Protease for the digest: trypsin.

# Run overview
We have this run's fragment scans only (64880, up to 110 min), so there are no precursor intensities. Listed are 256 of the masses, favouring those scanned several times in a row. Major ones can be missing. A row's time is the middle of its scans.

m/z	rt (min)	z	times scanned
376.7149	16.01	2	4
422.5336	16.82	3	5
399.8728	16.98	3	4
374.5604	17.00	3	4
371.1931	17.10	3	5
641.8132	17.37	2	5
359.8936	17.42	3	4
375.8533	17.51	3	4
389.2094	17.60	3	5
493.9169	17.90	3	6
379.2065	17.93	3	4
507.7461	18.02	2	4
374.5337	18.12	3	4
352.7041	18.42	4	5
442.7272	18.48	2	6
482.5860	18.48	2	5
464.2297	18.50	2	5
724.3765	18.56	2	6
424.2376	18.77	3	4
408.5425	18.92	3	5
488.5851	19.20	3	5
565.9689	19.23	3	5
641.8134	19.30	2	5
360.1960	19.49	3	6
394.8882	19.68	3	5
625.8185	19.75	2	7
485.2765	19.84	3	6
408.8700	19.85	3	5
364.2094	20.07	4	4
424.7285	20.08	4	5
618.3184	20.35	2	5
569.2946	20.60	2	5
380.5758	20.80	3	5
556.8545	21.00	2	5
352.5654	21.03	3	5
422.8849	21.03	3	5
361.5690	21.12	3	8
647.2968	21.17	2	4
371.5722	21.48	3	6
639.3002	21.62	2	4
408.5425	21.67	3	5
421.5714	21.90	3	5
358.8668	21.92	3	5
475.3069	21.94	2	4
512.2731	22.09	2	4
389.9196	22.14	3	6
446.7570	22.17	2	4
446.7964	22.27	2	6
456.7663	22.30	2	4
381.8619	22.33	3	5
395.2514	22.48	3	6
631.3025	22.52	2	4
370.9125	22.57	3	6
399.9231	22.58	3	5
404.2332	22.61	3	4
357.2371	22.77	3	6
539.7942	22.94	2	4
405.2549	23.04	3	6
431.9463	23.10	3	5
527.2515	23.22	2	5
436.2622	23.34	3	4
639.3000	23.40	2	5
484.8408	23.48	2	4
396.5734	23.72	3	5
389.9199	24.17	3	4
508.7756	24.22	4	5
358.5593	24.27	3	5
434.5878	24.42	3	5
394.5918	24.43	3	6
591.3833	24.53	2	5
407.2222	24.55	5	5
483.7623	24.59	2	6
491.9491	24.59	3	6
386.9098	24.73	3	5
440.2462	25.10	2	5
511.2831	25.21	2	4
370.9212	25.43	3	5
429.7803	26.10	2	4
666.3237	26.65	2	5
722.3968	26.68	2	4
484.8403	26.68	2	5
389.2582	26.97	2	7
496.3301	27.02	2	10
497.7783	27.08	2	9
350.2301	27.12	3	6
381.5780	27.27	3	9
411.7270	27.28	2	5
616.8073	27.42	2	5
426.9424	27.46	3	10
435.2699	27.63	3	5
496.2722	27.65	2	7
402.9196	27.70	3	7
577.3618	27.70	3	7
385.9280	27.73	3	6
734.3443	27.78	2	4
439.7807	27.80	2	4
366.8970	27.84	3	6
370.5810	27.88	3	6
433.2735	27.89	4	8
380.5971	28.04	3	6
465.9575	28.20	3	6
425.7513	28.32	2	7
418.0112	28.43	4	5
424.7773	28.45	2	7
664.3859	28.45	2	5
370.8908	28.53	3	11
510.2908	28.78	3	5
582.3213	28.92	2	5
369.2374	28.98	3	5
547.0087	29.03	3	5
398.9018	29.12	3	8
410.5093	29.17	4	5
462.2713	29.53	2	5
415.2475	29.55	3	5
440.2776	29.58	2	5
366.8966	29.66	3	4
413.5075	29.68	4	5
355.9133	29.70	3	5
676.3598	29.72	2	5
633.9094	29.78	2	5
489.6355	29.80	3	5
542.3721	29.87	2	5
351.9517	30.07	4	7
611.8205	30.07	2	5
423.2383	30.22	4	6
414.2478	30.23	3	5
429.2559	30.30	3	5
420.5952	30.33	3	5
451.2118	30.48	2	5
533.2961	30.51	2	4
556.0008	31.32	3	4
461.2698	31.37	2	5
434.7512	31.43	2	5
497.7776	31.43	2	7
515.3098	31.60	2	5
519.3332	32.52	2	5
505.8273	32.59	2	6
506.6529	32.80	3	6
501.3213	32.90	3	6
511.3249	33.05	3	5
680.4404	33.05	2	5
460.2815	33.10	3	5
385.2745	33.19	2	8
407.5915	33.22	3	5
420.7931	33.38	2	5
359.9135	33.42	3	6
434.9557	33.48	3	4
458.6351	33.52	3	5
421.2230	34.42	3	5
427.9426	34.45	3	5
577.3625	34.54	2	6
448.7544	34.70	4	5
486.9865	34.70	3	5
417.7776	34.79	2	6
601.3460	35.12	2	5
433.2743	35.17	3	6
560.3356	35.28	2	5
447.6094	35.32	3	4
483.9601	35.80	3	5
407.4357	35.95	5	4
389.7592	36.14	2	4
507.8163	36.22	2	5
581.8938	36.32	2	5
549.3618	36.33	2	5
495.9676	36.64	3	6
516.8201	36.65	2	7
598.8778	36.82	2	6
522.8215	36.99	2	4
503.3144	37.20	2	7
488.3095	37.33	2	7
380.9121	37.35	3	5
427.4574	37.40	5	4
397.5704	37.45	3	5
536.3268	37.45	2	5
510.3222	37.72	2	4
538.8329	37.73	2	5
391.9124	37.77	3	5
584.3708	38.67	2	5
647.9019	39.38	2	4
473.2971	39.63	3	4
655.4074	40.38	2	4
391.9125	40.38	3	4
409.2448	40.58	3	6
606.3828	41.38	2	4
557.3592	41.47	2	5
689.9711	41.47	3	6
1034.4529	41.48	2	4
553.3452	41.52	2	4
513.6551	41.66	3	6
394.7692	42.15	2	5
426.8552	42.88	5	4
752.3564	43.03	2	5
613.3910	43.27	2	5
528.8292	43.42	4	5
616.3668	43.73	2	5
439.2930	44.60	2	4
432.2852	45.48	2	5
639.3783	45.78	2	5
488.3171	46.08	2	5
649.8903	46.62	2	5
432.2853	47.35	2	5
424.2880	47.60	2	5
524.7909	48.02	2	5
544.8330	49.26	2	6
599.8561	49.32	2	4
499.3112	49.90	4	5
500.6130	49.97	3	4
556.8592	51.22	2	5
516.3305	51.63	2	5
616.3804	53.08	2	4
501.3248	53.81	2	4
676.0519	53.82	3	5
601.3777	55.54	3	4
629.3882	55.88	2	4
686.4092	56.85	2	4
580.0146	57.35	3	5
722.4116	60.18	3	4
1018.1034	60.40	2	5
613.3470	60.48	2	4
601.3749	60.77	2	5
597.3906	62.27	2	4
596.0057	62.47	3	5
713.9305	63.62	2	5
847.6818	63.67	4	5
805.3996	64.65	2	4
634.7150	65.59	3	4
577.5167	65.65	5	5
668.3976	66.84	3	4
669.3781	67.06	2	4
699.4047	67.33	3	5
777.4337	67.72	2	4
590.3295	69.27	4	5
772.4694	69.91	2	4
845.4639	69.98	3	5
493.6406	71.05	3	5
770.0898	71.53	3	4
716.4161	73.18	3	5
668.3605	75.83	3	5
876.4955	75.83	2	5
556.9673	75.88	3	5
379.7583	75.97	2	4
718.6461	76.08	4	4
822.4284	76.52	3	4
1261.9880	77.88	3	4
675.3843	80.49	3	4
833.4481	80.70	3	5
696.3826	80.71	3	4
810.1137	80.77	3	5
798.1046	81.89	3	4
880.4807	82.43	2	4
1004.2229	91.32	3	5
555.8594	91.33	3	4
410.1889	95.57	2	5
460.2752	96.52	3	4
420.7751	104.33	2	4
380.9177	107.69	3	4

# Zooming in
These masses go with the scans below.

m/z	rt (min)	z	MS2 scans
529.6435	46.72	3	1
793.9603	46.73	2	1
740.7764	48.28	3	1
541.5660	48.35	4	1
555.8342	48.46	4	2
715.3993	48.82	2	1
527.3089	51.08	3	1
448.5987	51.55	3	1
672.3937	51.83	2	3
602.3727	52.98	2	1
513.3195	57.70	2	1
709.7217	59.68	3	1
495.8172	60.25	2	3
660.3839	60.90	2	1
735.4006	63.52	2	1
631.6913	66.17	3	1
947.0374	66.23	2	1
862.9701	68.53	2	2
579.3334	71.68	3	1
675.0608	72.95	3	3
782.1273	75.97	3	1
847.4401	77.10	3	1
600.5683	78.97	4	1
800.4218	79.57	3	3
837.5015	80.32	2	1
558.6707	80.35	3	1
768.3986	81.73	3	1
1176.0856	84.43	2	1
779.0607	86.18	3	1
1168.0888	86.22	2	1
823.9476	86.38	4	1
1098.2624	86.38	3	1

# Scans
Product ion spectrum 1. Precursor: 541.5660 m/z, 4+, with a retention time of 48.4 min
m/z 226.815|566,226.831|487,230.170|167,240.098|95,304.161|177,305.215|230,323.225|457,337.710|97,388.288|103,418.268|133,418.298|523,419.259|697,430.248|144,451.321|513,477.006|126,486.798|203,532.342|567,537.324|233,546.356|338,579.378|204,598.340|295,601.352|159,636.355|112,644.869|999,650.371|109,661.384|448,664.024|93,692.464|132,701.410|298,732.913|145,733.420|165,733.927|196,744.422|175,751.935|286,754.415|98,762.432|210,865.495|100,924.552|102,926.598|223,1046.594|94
Ion assignments: 304.16 [y2]; 418.27 [y4++]; 486.80 [y5++]; 537.32 [y6++]; 601.35 [y7++]; 644.87 [y8++]; 430.25 [y8+++]; 701.41 [y9++]; 751.94 [y10++]; 419.26 [b1]; 532.34 [b2]; 661.38 [b3]; 762.43 [b4]; 636.36 [y8-NH3++]; 744.42 [b4-H2O]; 305.22 [tag ion]
Best match: [+304.2071]-NLETLSQTHK[+304.2071]VER
Assignment confidence: 0.99
Other candidates: none

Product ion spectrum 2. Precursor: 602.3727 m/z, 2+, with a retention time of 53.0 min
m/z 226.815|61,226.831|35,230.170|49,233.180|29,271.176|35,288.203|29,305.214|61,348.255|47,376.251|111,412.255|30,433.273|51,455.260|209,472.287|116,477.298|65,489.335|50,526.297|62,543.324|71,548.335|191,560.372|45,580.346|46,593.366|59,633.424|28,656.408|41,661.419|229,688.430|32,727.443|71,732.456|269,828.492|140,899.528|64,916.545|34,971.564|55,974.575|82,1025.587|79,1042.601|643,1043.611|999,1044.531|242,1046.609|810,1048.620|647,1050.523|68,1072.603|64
Ion assignments: 288.20 [y2]; 472.29 [y4]; 543.32 [y5]; 656.41 [y6]; 727.44 [y7]; 828.49 [y8]; 376.25 [b1]; 477.30 [b2]; 548.34 [b3]; 661.42 [b4]; 732.46 [b5]; 916.55 [b7]; 271.18 [y2-NH3]; 455.26 [y4-NH3]; 526.30 [y5-NH3]; 348.26 [a1]; 633.42 [a4]; 593.37 [prec-H2O++]; 305.21 [tag ion]
Best match: [+304.2071]-ATAIAPSLR
Assignment confidence: 0.99
Other candidates: none

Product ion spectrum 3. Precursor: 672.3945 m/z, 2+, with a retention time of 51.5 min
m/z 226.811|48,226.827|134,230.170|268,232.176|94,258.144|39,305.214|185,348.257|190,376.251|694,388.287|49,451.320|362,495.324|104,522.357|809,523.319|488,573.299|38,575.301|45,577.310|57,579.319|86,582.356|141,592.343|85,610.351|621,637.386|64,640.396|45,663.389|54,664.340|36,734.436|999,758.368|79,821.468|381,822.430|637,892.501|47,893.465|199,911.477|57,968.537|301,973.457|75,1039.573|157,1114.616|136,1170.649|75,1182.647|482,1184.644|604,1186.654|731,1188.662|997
Ion assignments: 451.32 [y1]; 522.36 [y2]; 637.39 [y3]; 734.44 [y4]; 821.47 [y5]; 968.54 [y6]; 376.25 [b1]; 523.32 [b2]; 610.35 [b3]; 822.43 [b5]; 893.47 [b6]; 592.34 [b3-H2O]; 348.26 [a1]; 495.32 [a2]; 582.36 [a3]; 663.39 [prec-H2O++]; 305.21 [tag ion]
Best match: [+304.2071]-AFSPDAK[+304.2071]
Assignment confidence: 0.99
Other candidates: none

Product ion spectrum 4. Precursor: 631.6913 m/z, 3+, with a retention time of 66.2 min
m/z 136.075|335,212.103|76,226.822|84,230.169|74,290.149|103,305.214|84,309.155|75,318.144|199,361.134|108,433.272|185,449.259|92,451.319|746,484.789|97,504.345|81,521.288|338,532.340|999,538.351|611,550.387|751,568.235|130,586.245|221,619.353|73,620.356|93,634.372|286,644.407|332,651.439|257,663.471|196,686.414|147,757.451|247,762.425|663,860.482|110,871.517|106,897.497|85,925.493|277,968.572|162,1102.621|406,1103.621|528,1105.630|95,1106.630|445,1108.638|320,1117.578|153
Ion assignments: 451.32 [y1]; 538.35 [y2]; 651.44 [y3]; 871.52 [y5]; 968.57 [y6]; 484.79 [y6++]; 521.29 [b2]; 634.37 [b3]; 762.43 [b4]; 925.49 [b5]; 897.50 [a5]; 318.14 [internal-YPG]; 136.08 [Imm-Y]; 305.21 [tag ion]
Best match: [+304.2071]-SEIQYPGYLSK[+304.2071]
Assignment confidence: 0.99
Other candidates: none

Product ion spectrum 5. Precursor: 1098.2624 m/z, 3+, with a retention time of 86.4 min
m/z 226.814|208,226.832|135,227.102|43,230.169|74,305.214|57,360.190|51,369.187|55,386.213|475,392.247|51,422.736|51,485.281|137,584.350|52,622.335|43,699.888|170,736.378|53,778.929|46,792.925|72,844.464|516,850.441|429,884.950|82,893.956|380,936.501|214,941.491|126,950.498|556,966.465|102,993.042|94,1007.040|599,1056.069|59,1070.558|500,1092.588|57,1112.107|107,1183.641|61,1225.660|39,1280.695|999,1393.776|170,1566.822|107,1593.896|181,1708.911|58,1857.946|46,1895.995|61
Ion assignments: 386.21 [y4]; 485.28 [y5]; 584.35 [y6]; 844.46 [y8]; 422.74 [y8++]; 1070.56 [y10]; 1183.64 [y11]; 1280.70 [y12]; 1393.78 [y13]; 1593.90 [y15]; 1708.91 [y16]; 392.25 [b1]; 622.34 [b3]; 736.38 [b4]; 966.47 [b6]; 699.89 [b7++]; 792.93 [b8++]; 850.44 [b9++]; 893.96 [b10++]; 950.50 [b11++]; 1007.04 [b12++]; 1112.11 [b14++]; 369.19 [y4-NH3]; 1566.82 [b8-H2O]; 884.95 [b10-H2O++]; 941.49 [b11-H2O++]; 1092.59 [prec-NH3+++]; 227.10 [internal-PE]; 360.19 [internal-PYV]; 305.21 [tag ion]
Best match: [+304.2071]-STENTEK[+304.2071]WDSLLPLPEPYVVPGGR
Assignment confidence: 0.99
Other candidates: none

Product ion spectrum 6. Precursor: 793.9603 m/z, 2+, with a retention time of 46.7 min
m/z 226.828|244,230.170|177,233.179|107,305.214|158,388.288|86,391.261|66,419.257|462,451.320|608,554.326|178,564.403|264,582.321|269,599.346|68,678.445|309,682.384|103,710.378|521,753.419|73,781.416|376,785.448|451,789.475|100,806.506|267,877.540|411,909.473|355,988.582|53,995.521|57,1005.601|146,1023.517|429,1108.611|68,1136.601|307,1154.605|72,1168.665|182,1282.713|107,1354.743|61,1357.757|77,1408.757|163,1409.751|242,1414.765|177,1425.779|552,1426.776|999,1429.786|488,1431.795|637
Ion assignments: 451.32 [y1]; 564.40 [y2]; 678.45 [y3]; 806.51 [y4]; 877.54 [y5]; 1005.60 [y6]; 1168.67 [y7]; 419.26 [b1]; 582.32 [b2]; 710.38 [b3]; 781.42 [b4]; 909.47 [b5]; 1023.52 [b6]; 1136.60 [b7]; 789.48 [y4-NH3]; 988.58 [y6-NH3]; 391.26 [a1]; 554.33 [a2]; 682.38 [a3]; 753.42 [a4]; 995.52 [a6]; 1108.61 [a7]; 785.45 [prec-NH3++]; 305.21 [tag ion]
Best match: [+304.2071]-NYQAQNLK[+304.2071]
Assignment confidence: 0.99
Other candidates: none

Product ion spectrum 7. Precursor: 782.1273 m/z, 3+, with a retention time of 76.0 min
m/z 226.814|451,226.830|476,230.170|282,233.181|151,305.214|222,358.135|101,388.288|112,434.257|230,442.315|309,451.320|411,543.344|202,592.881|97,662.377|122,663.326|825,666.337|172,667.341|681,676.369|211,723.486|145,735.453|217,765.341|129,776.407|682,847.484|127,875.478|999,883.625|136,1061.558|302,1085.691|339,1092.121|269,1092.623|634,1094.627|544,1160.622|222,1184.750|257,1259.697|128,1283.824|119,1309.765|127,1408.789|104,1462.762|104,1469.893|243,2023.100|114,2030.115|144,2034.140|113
Ion assignments: 451.32 [y1]; 883.63 [y2]; 442.32 [y2++]; 1085.69 [y4]; 543.34 [y4++]; 1184.75 [y5]; 592.88 [y5++]; 1283.82 [y6]; 1469.89 [y7]; 735.45 [y7++]; 434.26 [b1]; 663.33 [b3]; 776.41 [b4]; 875.48 [b5]; 1061.56 [b6]; 1160.62 [b7]; 1259.70 [b8]; 847.48 [a5]; 305.21 [tag ion]
Best match: [+304.2071]-ENDLVWVVSDK[+304.2071]K[+304.2071]
Assignment confidence: 0.99
Other candidates: none

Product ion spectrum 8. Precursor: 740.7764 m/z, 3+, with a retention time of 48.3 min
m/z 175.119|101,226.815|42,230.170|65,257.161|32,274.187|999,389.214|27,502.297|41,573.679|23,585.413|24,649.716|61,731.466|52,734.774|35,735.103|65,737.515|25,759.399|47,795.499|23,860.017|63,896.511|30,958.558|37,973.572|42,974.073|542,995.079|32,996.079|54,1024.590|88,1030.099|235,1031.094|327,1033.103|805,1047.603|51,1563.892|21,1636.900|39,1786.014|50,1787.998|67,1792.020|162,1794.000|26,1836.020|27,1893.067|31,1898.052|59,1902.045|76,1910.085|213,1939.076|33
Ion assignments: 175.12 [y1]; 274.19 [y2]; 389.21 [y3]; 502.30 [y4]; 759.40 [y6]; 737.52 [b1]; 585.41 [b2++]; 731.47 [b4++]; 795.50 [b5++]; 860.02 [b6++]; 974.07 [b8++]; 257.16 [y2-NH3]; 734.77 [prec-H2O+++]; 735.10 [prec-NH3+++]
Best match: [+304.2071]-K[+304.2071]K[+304.2071]YEQEIDVR
Assignment confidence: 0.99
Other candidates: none

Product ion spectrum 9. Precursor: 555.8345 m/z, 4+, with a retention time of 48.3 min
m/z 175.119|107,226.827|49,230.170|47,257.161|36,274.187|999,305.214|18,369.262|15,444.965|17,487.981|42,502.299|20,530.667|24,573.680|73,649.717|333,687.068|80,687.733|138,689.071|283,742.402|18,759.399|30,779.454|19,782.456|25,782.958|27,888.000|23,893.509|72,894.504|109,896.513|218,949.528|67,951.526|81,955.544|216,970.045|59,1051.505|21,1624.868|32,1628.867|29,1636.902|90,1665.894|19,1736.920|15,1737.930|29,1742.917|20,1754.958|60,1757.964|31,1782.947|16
The same neutral mass as scan 8, in a different charge state and at about the same time. The peaks in common include that scan's y1, y2, y4 and y6.
Ion assignments: 175.12 [y1]; 274.19 [y2]; 502.30 [y4]; 759.40 [y6]; 1051.51 [y8]; 742.40 [y9++]; 369.26 [b1++]; 444.97 [b3+++]; 487.98 [b4+++]; 530.67 [b5+++]; 573.68 [b6+++]; 649.72 [b8+++]; 257.16 [y2-NH3]; 305.21 [tag ion]
Best match: [+304.2071]-K[+304.2071]K[+304.2071]YEQEIDVR
Assignment confidence: 0.99
Other candidates: none

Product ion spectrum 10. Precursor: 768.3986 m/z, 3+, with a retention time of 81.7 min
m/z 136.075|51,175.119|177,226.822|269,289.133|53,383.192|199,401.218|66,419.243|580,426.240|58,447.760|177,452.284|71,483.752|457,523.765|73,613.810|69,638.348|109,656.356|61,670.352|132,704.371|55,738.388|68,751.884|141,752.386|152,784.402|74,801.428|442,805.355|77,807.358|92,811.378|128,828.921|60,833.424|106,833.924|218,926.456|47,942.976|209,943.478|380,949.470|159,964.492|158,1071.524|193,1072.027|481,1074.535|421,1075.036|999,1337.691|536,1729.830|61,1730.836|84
Ion assignments: 175.12 [y1]; 419.24 [y3]; 704.37 [y6]; 801.43 [y7]; 401.22 [y7++]; 964.49 [y8]; 1337.69 [y11]; 833.42 [y14++]; 926.46 [y16++]; 452.28 [b1]; 638.35 [b3]; 426.24 [b5++]; 483.75 [b6++]; 613.81 [b8++]; 670.35 [b9++]; 751.88 [b10++]; 828.92 [b12++]; 942.98 [b14++]; 289.13 [y2-NH3]; 784.40 [y7-NH3]; 949.47 [b6-NH3]; 523.77 [b7-NH3++]; 383.19 [internal-PGLD]; 136.08 [Imm-Y]; 752.39 [b10++ iso1]; 943.48 [b14++ iso1]
Best match: [+304.2071]-FGEGRDPYLYPGLDIMR
Assignment confidence: 0.99
Other candidates: none

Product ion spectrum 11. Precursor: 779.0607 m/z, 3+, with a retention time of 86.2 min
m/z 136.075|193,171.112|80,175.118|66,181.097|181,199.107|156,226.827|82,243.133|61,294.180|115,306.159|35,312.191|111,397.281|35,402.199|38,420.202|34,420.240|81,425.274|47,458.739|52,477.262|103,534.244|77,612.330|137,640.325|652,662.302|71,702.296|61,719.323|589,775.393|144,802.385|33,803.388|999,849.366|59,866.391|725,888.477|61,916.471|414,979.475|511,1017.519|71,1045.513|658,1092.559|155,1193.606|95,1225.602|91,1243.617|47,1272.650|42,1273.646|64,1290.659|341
Ion assignments: 175.12 [y1]; 306.16 [y2]; 420.20 [y3]; 534.24 [y4]; 662.30 [y5]; 719.32 [y6]; 866.39 [y7]; 979.48 [y8]; 1092.56 [y9]; 1193.61 [y10]; 1290.66 [y11]; 420.24 [b1]; 477.26 [b2]; 640.33 [b3]; 803.39 [b4]; 916.47 [b5]; 1045.51 [b6]; 1243.62 [b8]; 702.30 [y6-NH3]; 849.37 [y7-NH3]; 1272.65 [y11-H2O]; 1225.60 [b8-H2O]; 612.33 [a3]; 775.39 [a4]; 888.48 [a5]; 1017.52 [a6]; 171.11 [internal-PT-CO]; 181.10 [internal-PT-H2O]; 199.11 [internal-PT]; 243.13 [internal-LE]; 294.18 [internal-PTI-H2O]; 312.19 [internal-PTI]; 425.27 [internal-PTIL]; 136.08 [Imm-Y]; 1273.65 [y11-H2O iso1]
Best match: [+304.2071]-DGYYLEPTILFGQNNMR
Assignment confidence: 0.99
Other candidates: none

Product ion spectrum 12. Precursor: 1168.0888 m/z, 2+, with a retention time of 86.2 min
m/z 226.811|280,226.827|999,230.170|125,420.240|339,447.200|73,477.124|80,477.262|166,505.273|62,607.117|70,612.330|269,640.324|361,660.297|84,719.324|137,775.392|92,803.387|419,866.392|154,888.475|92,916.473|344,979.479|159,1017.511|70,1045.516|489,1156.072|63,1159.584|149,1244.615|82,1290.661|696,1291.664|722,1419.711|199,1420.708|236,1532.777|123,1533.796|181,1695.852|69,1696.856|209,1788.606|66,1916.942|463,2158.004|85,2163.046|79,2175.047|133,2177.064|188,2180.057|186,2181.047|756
Same neutral mass as scan 11, in a different charge state and at about the same time. Shared peaks include scan 11's b3, b4, b5, b6, y6, y7, y8 and y11.
Ion assignments: 719.32 [y6]; 866.39 [y7]; 979.48 [y8]; 1290.66 [y11]; 1419.71 [y12]; 1532.78 [y13]; 1695.85 [y14]; 420.24 [b1]; 477.26 [b2]; 640.32 [b3]; 803.39 [b4]; 916.47 [b5]; 1045.52 [b6]; 612.33 [a3]; 775.39 [a4]; 888.48 [a5]; 1159.58 [prec-NH3++]; 447.20 [internal-FGQN]; 1291.66 [y11 iso1]; 1420.71 [y12 iso1]
Best match: [+304.2071]-DGYYLEPTILFGQNNMR
Assignment confidence: 0.99
Other candidates: none

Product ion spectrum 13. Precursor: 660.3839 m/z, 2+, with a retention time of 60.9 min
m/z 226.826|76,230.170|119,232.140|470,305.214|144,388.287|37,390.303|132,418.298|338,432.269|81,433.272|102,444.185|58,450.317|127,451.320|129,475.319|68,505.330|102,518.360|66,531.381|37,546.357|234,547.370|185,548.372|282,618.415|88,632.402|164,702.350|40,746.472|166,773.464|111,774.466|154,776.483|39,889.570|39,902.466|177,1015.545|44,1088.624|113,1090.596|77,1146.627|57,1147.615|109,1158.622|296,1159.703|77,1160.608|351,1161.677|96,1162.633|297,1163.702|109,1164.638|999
Ion assignments: 232.14 [y2]; 702.35 [y6]; 902.47 [y8]; 418.30 [b1]; 505.33 [b2]; 618.42 [b3]; 746.47 [b4]; 1088.62 [b7]; 444.19 [y4-NH3]; 390.30 [a1]; 305.21 [tag ion]
Best match: [+304.2071]-ISIQLNDGR
Assignment confidence: 0.99
Other candidates: none

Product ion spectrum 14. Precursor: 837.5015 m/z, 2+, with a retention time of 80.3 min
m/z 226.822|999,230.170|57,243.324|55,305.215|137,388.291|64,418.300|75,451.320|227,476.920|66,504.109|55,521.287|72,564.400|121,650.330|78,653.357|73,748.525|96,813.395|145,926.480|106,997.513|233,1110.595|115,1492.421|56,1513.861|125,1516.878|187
Ion assignments: 451.32 [y1]; 564.40 [y2]; 748.53 [y4]; 521.29 [b2]; 650.33 [b3]; 813.40 [b4]; 926.48 [b5]; 997.51 [b6]; 1110.60 [b7]; 305.22 [tag ion]
Best match: [+304.2071]-SEEYLAILK[+304.2071]
Assignment confidence: 0.99
Other candidates: none

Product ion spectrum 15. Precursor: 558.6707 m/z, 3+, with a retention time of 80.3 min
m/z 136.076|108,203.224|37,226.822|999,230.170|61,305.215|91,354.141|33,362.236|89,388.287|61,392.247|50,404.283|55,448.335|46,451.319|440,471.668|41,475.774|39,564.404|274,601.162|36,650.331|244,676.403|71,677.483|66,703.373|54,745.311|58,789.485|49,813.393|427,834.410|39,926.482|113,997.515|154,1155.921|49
Same neutral mass as scan 14, in a different charge state and at about the same time. Recurring here: scan 14's b3, b4, b5, b6, y1 and y2.
Ion assignments: 451.32 [y1]; 564.40 [y2]; 677.48 [y3]; 392.25 [b1]; 650.33 [b3]; 813.39 [b4]; 926.48 [b5]; 997.52 [b6]; 136.08 [Imm-Y]; 305.22 [tag ion]
Best match: [+304.2071]-SEEYLAILK[+304.2071]
Assignment confidence: 0.99
Other candidates: none

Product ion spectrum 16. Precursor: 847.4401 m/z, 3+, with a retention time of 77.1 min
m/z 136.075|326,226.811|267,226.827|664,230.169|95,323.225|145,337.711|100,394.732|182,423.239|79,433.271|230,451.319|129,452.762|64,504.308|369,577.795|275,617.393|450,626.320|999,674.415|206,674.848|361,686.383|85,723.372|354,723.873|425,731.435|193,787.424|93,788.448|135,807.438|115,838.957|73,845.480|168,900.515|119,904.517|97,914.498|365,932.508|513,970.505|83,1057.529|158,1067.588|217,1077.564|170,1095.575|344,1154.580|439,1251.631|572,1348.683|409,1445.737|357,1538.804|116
Ion assignments: 807.44 [y7]; 970.51 [y8]; 1057.53 [y9]; 1154.58 [y10]; 577.80 [y10++]; 1251.63 [y11]; 626.32 [y11++]; 1348.68 [y12]; 674.85 [y12++]; 1445.74 [y13]; 723.37 [y13++]; 433.27 [b1]; 504.31 [b2]; 617.39 [b3]; 674.42 [b4]; 731.44 [b5]; 845.48 [b7]; 932.51 [b8]; 1095.58 [b9]; 914.50 [b8-H2O]; 1077.56 [b9-H2O]; 904.52 [a8]; 136.08 [Imm-Y]; 723.87 [y13++ iso1]
Best match: [+304.2071]-QALGGGGSYPPPPSYGSVELFR
Assignment confidence: 0.99
Other candidates: none

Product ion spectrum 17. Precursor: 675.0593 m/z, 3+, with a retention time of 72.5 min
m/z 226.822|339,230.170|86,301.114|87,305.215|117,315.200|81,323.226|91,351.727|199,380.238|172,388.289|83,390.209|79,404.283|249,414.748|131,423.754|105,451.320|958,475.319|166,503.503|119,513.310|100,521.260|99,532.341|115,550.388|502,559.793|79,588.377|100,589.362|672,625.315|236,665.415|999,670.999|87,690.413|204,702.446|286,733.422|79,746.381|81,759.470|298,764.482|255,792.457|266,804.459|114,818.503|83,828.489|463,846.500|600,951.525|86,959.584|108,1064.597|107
Ion assignments: 451.32 [y1]; 550.39 [y2]; 665.42 [y3]; 764.48 [y4]; 1064.60 [y7]; 404.28 [b1]; 475.32 [b2]; 589.36 [b3]; 702.45 [b4]; 759.47 [b5]; 846.50 [b6]; 959.58 [b7]; 828.49 [b6-H2O]; 818.50 [a6]; 301.11 [internal-GDQ]; 305.22 [tag ion]
Best match: [+304.2071]-VANLGSLGDQVN[+0.9840]VK[+304.2071]
Assignment confidence: 0.99
Other candidates: none

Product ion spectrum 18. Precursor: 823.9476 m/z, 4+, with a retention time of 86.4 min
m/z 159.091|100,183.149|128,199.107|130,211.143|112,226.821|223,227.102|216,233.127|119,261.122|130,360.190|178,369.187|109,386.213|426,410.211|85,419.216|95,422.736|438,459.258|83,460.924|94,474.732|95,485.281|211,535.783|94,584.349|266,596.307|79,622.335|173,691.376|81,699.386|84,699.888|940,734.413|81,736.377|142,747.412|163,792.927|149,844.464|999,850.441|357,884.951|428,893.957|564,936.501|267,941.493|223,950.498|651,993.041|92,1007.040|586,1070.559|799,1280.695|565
Same neutral mass as scan 5, at another charge and at about the same time. Shared peaks include scan 5's b12++, y4, y5, y6, y8, y8++, y10 and y12.
Ion assignments: 386.21 [y4]; 485.28 [y5]; 584.35 [y6]; 747.41 [y7]; 844.46 [y8]; 422.74 [y8++]; 1070.56 [y10]; 535.78 [y10++]; 1280.70 [y12]; 622.34 [b3]; 736.38 [b4]; 699.89 [b7++]; 792.93 [b8++]; 850.44 [b9++]; 893.96 [b10++]; 950.50 [b11++]; 1007.04 [b12++]; 369.19 [y4-NH3]; 691.38 [b7-NH3++]; 884.95 [b10-H2O++]; 941.49 [b11-H2O++]; 183.15 [internal-LP-CO]; 199.11 [internal-PE-CO]; 211.14 [internal-LP]; 227.10 [internal-PE]; 233.13 [internal-PY-CO]; 261.12 [internal-PY]; 360.19 [internal-PYV]; 459.26 [internal-PYVV]; 734.41 [internal-K[+304.2071]WD]; 159.09 [Imm-W]
Best match: [+304.2071]-STENTEK[+304.2071]WDSLLPLPEPYVVPGGR
Assignment confidence: 0.99
Other candidates: none

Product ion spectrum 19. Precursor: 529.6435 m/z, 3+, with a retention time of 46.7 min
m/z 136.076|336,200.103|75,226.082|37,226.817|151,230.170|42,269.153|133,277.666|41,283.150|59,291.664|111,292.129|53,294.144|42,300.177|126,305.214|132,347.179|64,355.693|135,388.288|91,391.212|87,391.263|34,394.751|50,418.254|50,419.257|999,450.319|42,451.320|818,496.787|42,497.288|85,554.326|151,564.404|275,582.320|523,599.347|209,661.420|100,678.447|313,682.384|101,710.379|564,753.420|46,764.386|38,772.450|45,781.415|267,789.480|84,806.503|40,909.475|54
The same neutral mass as scan 6, in a different charge state and at about the same time. Recurring here: scan 6's b2, b3, b4, b5, y1, y2, y3 and y4.
Ion assignments: 451.32 [y1]; 564.40 [y2]; 678.45 [y3]; 806.50 [y4]; 419.26 [b1]; 582.32 [b2]; 710.38 [b3]; 781.42 [b4]; 909.48 [b5]; 661.42 [y3-NH3]; 789.48 [y4-NH3]; 764.39 [b4-NH3]; 391.26 [a1]; 554.33 [a2]; 682.38 [a3]; 753.42 [a4]; 200.10 [internal-QA]; 292.13 [internal-YQ]; 136.08 [Imm-Y]; 305.21 [tag ion]
Best match: [+304.2071]-NYQAQNLK[+304.2071]
Assignment confidence: 0.99
Other candidates: none

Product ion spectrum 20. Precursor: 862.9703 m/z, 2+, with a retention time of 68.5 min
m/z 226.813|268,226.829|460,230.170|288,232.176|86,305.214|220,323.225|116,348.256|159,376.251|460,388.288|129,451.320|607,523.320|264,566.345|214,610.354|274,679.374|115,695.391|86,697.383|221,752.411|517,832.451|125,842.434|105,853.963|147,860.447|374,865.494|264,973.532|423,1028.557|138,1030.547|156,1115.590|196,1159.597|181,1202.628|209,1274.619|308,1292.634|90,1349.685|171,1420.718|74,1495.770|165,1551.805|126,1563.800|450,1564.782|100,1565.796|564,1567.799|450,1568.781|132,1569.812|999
Ion assignments: 451.32 [y1]; 566.35 [y2]; 695.39 [y3]; 752.41 [y4]; 865.49 [y5]; 1028.56 [y6]; 1115.59 [y7]; 1202.63 [y8]; 1349.69 [y9]; 376.25 [b1]; 523.32 [b2]; 610.35 [b3]; 697.38 [b4]; 860.45 [b5]; 973.53 [b6]; 1030.55 [b7]; 1159.60 [b8]; 1274.62 [b9]; 679.37 [b4-H2O]; 842.43 [b5-H2O]; 348.26 [a1]; 832.45 [a5]; 853.96 [prec-H2O++]; 305.21 [tag ion]
Best match: [+304.2071]-AFSSYLGEDK[+304.2071]
Assignment confidence: 0.99
Other candidates: none

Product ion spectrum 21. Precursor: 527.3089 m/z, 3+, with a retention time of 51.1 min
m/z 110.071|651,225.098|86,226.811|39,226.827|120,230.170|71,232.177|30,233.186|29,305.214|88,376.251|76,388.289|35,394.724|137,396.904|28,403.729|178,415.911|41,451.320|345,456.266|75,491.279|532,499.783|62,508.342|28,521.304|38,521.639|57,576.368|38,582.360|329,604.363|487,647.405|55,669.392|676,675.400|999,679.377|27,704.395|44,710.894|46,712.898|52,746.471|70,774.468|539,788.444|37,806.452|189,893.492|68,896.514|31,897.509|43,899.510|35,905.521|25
Ion assignments: 451.32 [y1]; 582.36 [y2]; 669.39 [y3]; 806.45 [y4]; 403.73 [y4++]; 905.52 [y5]; 376.25 [b1]; 491.28 [b2]; 604.36 [b3]; 675.40 [b4]; 774.47 [b5]; 456.27 [b6++]; 499.78 [b7++]; 788.44 [y4-H2O]; 394.72 [y4-H2O++]; 576.37 [a3]; 647.41 [a4]; 746.47 [a5]; 521.30 [prec-H2O+++]; 225.10 [internal-HS]; 110.07 [Imm-H]; 305.21 [tag ion]; 521.64 [prec-H2O+++ iso1]
Best match: [+304.2071]-ADIAVHSMK[+304.2071]
Assignment confidence: 0.99
Other candidates: none

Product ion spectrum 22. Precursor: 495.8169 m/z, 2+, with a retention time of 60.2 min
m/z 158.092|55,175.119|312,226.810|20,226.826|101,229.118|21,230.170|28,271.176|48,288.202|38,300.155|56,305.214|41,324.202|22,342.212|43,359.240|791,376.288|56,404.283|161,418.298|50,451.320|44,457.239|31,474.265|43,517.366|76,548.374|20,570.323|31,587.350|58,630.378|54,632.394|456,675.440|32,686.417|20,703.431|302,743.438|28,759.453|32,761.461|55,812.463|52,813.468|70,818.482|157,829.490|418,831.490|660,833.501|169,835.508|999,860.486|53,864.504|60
Ion assignments: none
Best match: no confident match

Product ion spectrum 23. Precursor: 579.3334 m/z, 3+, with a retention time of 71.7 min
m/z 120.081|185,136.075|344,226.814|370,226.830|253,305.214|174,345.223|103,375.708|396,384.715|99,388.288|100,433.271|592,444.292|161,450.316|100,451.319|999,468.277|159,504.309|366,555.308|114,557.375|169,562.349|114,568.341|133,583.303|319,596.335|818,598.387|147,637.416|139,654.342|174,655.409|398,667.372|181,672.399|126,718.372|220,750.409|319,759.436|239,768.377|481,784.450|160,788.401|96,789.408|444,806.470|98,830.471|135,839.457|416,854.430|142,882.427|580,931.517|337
Ion assignments: 451.32 [y1]; 598.39 [y2]; 655.41 [y3]; 784.45 [y4]; 433.27 [b1]; 504.31 [b2]; 667.37 [b3]; 839.46 [b5]; 750.41 [b4-H2O]; 120.08 [Imm-F]; 136.08 [Imm-Y]; 305.21 [tag ion]
Best match: [+304.2071]-QAYTALEGFK[+304.2071]
Assignment confidence: 0.99
Other candidates: none

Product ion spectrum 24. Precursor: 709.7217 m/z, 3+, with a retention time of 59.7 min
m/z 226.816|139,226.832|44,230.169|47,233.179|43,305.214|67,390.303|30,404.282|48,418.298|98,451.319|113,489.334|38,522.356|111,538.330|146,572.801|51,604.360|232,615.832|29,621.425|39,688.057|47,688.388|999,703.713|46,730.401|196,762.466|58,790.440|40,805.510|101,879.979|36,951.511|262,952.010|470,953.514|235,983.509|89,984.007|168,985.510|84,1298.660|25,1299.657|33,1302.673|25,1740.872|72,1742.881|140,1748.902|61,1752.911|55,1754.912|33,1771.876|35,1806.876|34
Ion assignments: 451.32 [y1]; 522.36 [y2]; 621.43 [y3]; 805.51 [y5]; 538.33 [y7++]; 418.30 [b1]; 489.33 [b2]; 604.36 [b3]; 790.44 [b4]; 390.30 [a1]; 688.39 [prec-CH4SO+++]; 703.71 [prec-H2O+++]; 305.21 [tag ion]
Best match: [+304.2071]-LADWM[+15.9949]DRNPSVAK[+304.2071]
Assignment confidence: 0.99
Other candidates: none

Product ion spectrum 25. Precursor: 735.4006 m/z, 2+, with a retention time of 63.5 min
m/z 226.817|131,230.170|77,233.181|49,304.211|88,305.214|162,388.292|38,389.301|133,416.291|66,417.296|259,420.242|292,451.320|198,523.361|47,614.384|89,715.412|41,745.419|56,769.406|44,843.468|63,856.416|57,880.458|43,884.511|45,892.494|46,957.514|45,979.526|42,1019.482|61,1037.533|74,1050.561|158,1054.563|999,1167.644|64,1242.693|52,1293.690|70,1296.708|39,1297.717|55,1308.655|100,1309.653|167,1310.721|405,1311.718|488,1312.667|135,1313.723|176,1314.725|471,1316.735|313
Ion assignments: 451.32 [y1]; 614.38 [y2]; 745.42 [y3]; 892.49 [y4]; 979.53 [y5]; 1050.56 [y6]; 420.24 [b1]; 856.42 [b5]; 1019.48 [b6]; 305.21 [tag ion]
Best match: [+304.2071]-N[+0.9840]ASFMYK[+304.2071]
Assignment confidence: 0.99
Other candidates: none

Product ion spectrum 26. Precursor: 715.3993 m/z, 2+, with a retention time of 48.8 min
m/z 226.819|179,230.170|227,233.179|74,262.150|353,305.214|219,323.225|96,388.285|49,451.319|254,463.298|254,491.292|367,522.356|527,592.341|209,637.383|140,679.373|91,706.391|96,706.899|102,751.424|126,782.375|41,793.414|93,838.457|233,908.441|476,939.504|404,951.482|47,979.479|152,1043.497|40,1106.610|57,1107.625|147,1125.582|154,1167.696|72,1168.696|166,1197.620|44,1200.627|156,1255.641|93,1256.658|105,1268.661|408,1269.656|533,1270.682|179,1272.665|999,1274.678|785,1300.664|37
Ion assignments: 451.32 [y1]; 522.36 [y2]; 637.38 [y3]; 751.42 [y4]; 838.46 [y5]; 939.50 [y6]; 491.29 [b1]; 592.34 [b2]; 679.37 [b3]; 793.41 [b4]; 908.44 [b5]; 979.48 [b6]; 463.30 [a1]; 951.48 [a6]; 706.39 [prec-H2O++]; 305.21 [tag ion]; 706.90 [prec-H2O++ iso1]
Best match: [+304.2071]-WTSNDAK[+304.2071]
Assignment confidence: 0.99
Other candidates: none

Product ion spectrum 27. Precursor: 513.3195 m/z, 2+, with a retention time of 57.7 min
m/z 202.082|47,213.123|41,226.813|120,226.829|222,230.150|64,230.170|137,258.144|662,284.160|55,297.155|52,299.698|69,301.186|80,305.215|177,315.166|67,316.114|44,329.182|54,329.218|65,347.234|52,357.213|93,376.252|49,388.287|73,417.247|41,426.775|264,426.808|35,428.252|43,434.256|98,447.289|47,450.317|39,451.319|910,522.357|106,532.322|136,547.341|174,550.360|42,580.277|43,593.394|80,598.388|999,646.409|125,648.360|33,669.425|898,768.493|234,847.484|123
Ion assignments: 451.32 [y1]; 598.39 [y2]; 669.43 [y3]; 768.49 [y4]; 258.14 [b3]; 357.21 [b4]; 428.25 [b5]; 230.15 [a3]; 329.22 [a4]; 305.22 [tag ion]
Best match: SGIVAFK[+304.2071]
Assignment confidence: 0.90
Other candidates: none

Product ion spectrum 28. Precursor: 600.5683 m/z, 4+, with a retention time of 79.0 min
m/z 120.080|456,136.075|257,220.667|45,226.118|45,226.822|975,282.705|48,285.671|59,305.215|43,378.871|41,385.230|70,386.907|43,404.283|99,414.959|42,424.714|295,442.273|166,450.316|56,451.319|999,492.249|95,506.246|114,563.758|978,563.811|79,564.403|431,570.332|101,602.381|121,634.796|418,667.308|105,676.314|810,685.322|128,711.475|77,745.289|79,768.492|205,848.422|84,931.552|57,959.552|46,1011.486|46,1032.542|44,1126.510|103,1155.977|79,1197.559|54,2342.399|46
Ion assignments: 451.32 [y1]; 564.40 [y2]; 282.71 [y2++]; 711.48 [y3]; 768.49 [y4]; 931.55 [y5]; 442.27 [b1]; 570.33 [b2]; 285.67 [b2++]; 848.42 [b4]; 424.71 [b4++]; 1011.49 [b5]; 506.25 [b5++]; 1126.51 [b6]; 563.76 [b6++]; 1197.56 [b7]; 634.80 [b8++]; 685.32 [b9++]; 676.31 [b9-H2O++]; 120.08 [Imm-F]; 136.08 [Imm-Y]; 305.22 [tag ion]
Best match: [+304.2071]-HQYDYDAATVYGFLK[+304.2071]
Assignment confidence: 0.99
Other candidates: none

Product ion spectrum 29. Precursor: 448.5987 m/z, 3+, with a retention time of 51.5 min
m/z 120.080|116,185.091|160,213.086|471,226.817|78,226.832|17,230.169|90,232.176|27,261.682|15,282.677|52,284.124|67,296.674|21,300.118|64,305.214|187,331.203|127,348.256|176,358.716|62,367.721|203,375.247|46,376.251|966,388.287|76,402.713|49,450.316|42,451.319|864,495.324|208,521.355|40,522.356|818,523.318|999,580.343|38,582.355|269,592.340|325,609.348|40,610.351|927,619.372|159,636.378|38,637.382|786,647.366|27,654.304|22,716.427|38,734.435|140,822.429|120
The same neutral mass as scan 3, in a different charge state and at about the same time. Recurring here: that scan's b1, b2, b3, b5, y1, y2, y3 and y4.
Ion assignments: 451.32 [y1]; 522.36 [y2]; 261.68 [y2++]; 637.38 [y3]; 734.44 [y4]; 367.72 [y4++]; 376.25 [b1]; 523.32 [b2]; 610.35 [b3]; 822.43 [b5]; 619.37 [y3-H2O]; 716.43 [y4-H2O]; 358.72 [y4-H2O++]; 592.34 [b3-H2O]; 348.26 [a1]; 495.32 [a2]; 582.36 [a3]; 185.09 [internal-SP]; 213.09 [internal-PD]; 284.12 [internal-PDA]; 300.12 [internal-SPD]; 120.08 [Imm-F]; 305.21 [tag ion]
Best match: [+304.2071]-AFSPDAK[+304.2071]
Assignment confidence: 0.99
Other candidates: none

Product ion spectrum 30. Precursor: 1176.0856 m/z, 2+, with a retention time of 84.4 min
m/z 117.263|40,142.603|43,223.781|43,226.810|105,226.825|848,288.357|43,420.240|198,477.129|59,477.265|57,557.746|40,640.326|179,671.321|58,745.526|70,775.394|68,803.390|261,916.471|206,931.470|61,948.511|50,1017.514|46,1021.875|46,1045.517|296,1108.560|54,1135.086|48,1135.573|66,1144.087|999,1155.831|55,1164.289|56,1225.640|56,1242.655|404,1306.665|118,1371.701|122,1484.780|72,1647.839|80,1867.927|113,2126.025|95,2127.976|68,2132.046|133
Compared with scan 12, this peptide measures about 15.99 Da heavier. The peaks in common include scan 12's b1, b2, b3, b4, b5 and b6. Shifted by that mass: that scan's y11 to 1306.67.
Ion assignments: 1108.56 [y9]; 1306.67 [y11]; 420.24 [b1]; 477.27 [b2]; 640.33 [b3]; 803.39 [b4]; 916.47 [b5]; 1045.52 [b6]; 671.32 [y6-CH4SO]; 931.47 [y8-CH4SO]; 1242.66 [y11-CH4SO]; 1371.70 [y12-CH4SO]; 1484.78 [y13-CH4SO]; 1867.93 [y16-CH4SO]; 775.39 [a4]; 1144.09 [prec-CH4SO++]
Best match: [+304.2071]-DGYYLEPTILFGQNNM[+15.9949]R
Assignment confidence: 0.90
Other candidates: none

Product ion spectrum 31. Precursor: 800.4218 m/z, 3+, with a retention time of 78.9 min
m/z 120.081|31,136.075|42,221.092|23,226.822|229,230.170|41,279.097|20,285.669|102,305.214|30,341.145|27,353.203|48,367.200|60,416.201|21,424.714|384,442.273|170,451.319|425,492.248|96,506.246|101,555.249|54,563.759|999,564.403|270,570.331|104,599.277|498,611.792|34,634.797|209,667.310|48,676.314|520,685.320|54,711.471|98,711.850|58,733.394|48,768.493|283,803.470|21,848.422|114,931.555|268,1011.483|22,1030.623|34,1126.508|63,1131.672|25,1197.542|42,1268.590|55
The same neutral mass as scan 28, in a different charge state and at about the same time. Recurring here: that scan's b7, b8++, b9++, y1, y2, y3, y4 and y5.
Ion assignments: 451.32 [y1]; 564.40 [y2]; 711.47 [y3]; 768.49 [y4]; 931.56 [y5]; 1030.62 [y6]; 1131.67 [y7]; 442.27 [b1]; 570.33 [b2]; 285.67 [b2++]; 733.39 [b3]; 367.20 [b3++]; 848.42 [b4]; 424.71 [b4++]; 1011.48 [b5]; 506.25 [b5++]; 1126.51 [b6]; 563.76 [b6++]; 1197.54 [b7]; 599.28 [b7++]; 1268.59 [b8]; 634.80 [b8++]; 685.32 [b9++]; 416.20 [b4-NH3++]; 555.25 [b6-NH3++]; 676.31 [b9-H2O++]; 221.09 [internal-YG]; 279.10 [internal-YD]; 120.08 [Imm-F]; 136.08 [Imm-Y]; 305.21 [tag ion]
Best match: [+304.2071]-HQYDYDAATVYGFLK[+304.2071]
Assignment confidence: 0.99
Other candidates: none

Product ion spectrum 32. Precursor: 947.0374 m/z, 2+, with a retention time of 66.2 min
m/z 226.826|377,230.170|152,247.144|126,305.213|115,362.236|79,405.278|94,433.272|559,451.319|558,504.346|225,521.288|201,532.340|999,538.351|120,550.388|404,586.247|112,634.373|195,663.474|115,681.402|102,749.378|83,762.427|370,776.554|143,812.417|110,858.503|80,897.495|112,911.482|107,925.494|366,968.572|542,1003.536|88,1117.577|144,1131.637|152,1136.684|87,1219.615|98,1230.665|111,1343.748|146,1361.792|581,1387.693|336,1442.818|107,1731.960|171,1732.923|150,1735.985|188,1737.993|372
The same neutral mass as scan 4, at another charge and at about the same time. Shared peaks include scan 4's b2, b3, b4, b5, y1, y2 and y6.
Ion assignments: 451.32 [y1]; 538.35 [y2]; 968.57 [y6]; 1131.64 [y7]; 521.29 [b2]; 634.37 [b3]; 762.43 [b4]; 925.49 [b5]; 897.50 [a5]; 305.21 [tag ion]
Best match: [+304.2071]-SEIQYPGYLSK[+304.2071]
Assignment confidence: 0.99
Other candidates: none

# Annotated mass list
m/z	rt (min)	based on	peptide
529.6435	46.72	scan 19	[+304.2071]-NYQAQNLK[+304.2071]
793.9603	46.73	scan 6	[+304.2071]-NYQAQNLK[+304.2071]
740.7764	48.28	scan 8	[+304.2071]-K[+304.2071]K[+304.2071]YEQEIDVR
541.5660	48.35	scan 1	[+304.2071]-NLETLSQTHK[+304.2071]VER
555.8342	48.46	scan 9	[+304.2071]-K[+304.2071]K[+304.2071]YEQEIDVR
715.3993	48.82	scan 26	[+304.2071]-WTSNDAK[+304.2071]
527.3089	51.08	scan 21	[+304.2071]-ADIAVHSMK[+304.2071]
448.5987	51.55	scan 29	[+304.2071]-AFSPDAK[+304.2071]
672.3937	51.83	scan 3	[+304.2071]-AFSPDAK[+304.2071]
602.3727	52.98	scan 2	[+304.2071]-ATAIAPSLR
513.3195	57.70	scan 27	SGIVAFK[+304.2071]
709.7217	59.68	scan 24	[+304.2071]-LADWM[+15.9949]DRNPSVAK[+304.2071]
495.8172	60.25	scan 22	unlabelled
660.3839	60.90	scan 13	[+304.2071]-ISIQLNDGR
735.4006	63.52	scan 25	[+304.2071]-N[+0.9840]ASFMYK[+304.2071]
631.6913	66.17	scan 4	[+304.2071]-SEIQYPGYLSK[+304.2071]
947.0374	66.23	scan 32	[+304.2071]-SEIQYPGYLSK[+304.2071]
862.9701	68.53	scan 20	[+304.2071]-AFSSYLGEDK[+304.2071]
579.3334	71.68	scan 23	[+304.2071]-QAYTALEGFK[+304.2071]
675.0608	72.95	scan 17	[+304.2071]-VANLGSLGDQVN[+0.9840]VK[+304.2071]
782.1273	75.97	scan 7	[+304.2071]-ENDLVWVVSDK[+304.2071]K[+304.2071]
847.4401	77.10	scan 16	[+304.2071]-QALGGGGSYPPPPSYGSVELFR
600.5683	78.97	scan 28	[+304.2071]-HQYDYDAATVYGFLK[+304.2071]
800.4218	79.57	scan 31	[+304.2071]-HQYDYDAATVYGFLK[+304.2071]
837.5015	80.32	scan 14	[+304.2071]-SEEYLAILK[+304.2071]
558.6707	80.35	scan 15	[+304.2071]-SEEYLAILK[+304.2071]
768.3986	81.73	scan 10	[+304.2071]-FGEGRDPYLYPGLDIMR
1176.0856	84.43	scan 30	[+304.2071]-DGYYLEPTILFGQNNM[+15.9949]R
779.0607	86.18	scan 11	[+304.2071]-DGYYLEPTILFGQNNMR
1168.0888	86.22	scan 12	[+304.2071]-DGYYLEPTILFGQNNMR
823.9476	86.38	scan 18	[+304.2071]-STENTEK[+304.2071]WDSLLPLPEPYVVPGGR
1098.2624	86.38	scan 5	[+304.2071]-STENTEK[+304.2071]WDSLLPLPEPYVVPGGR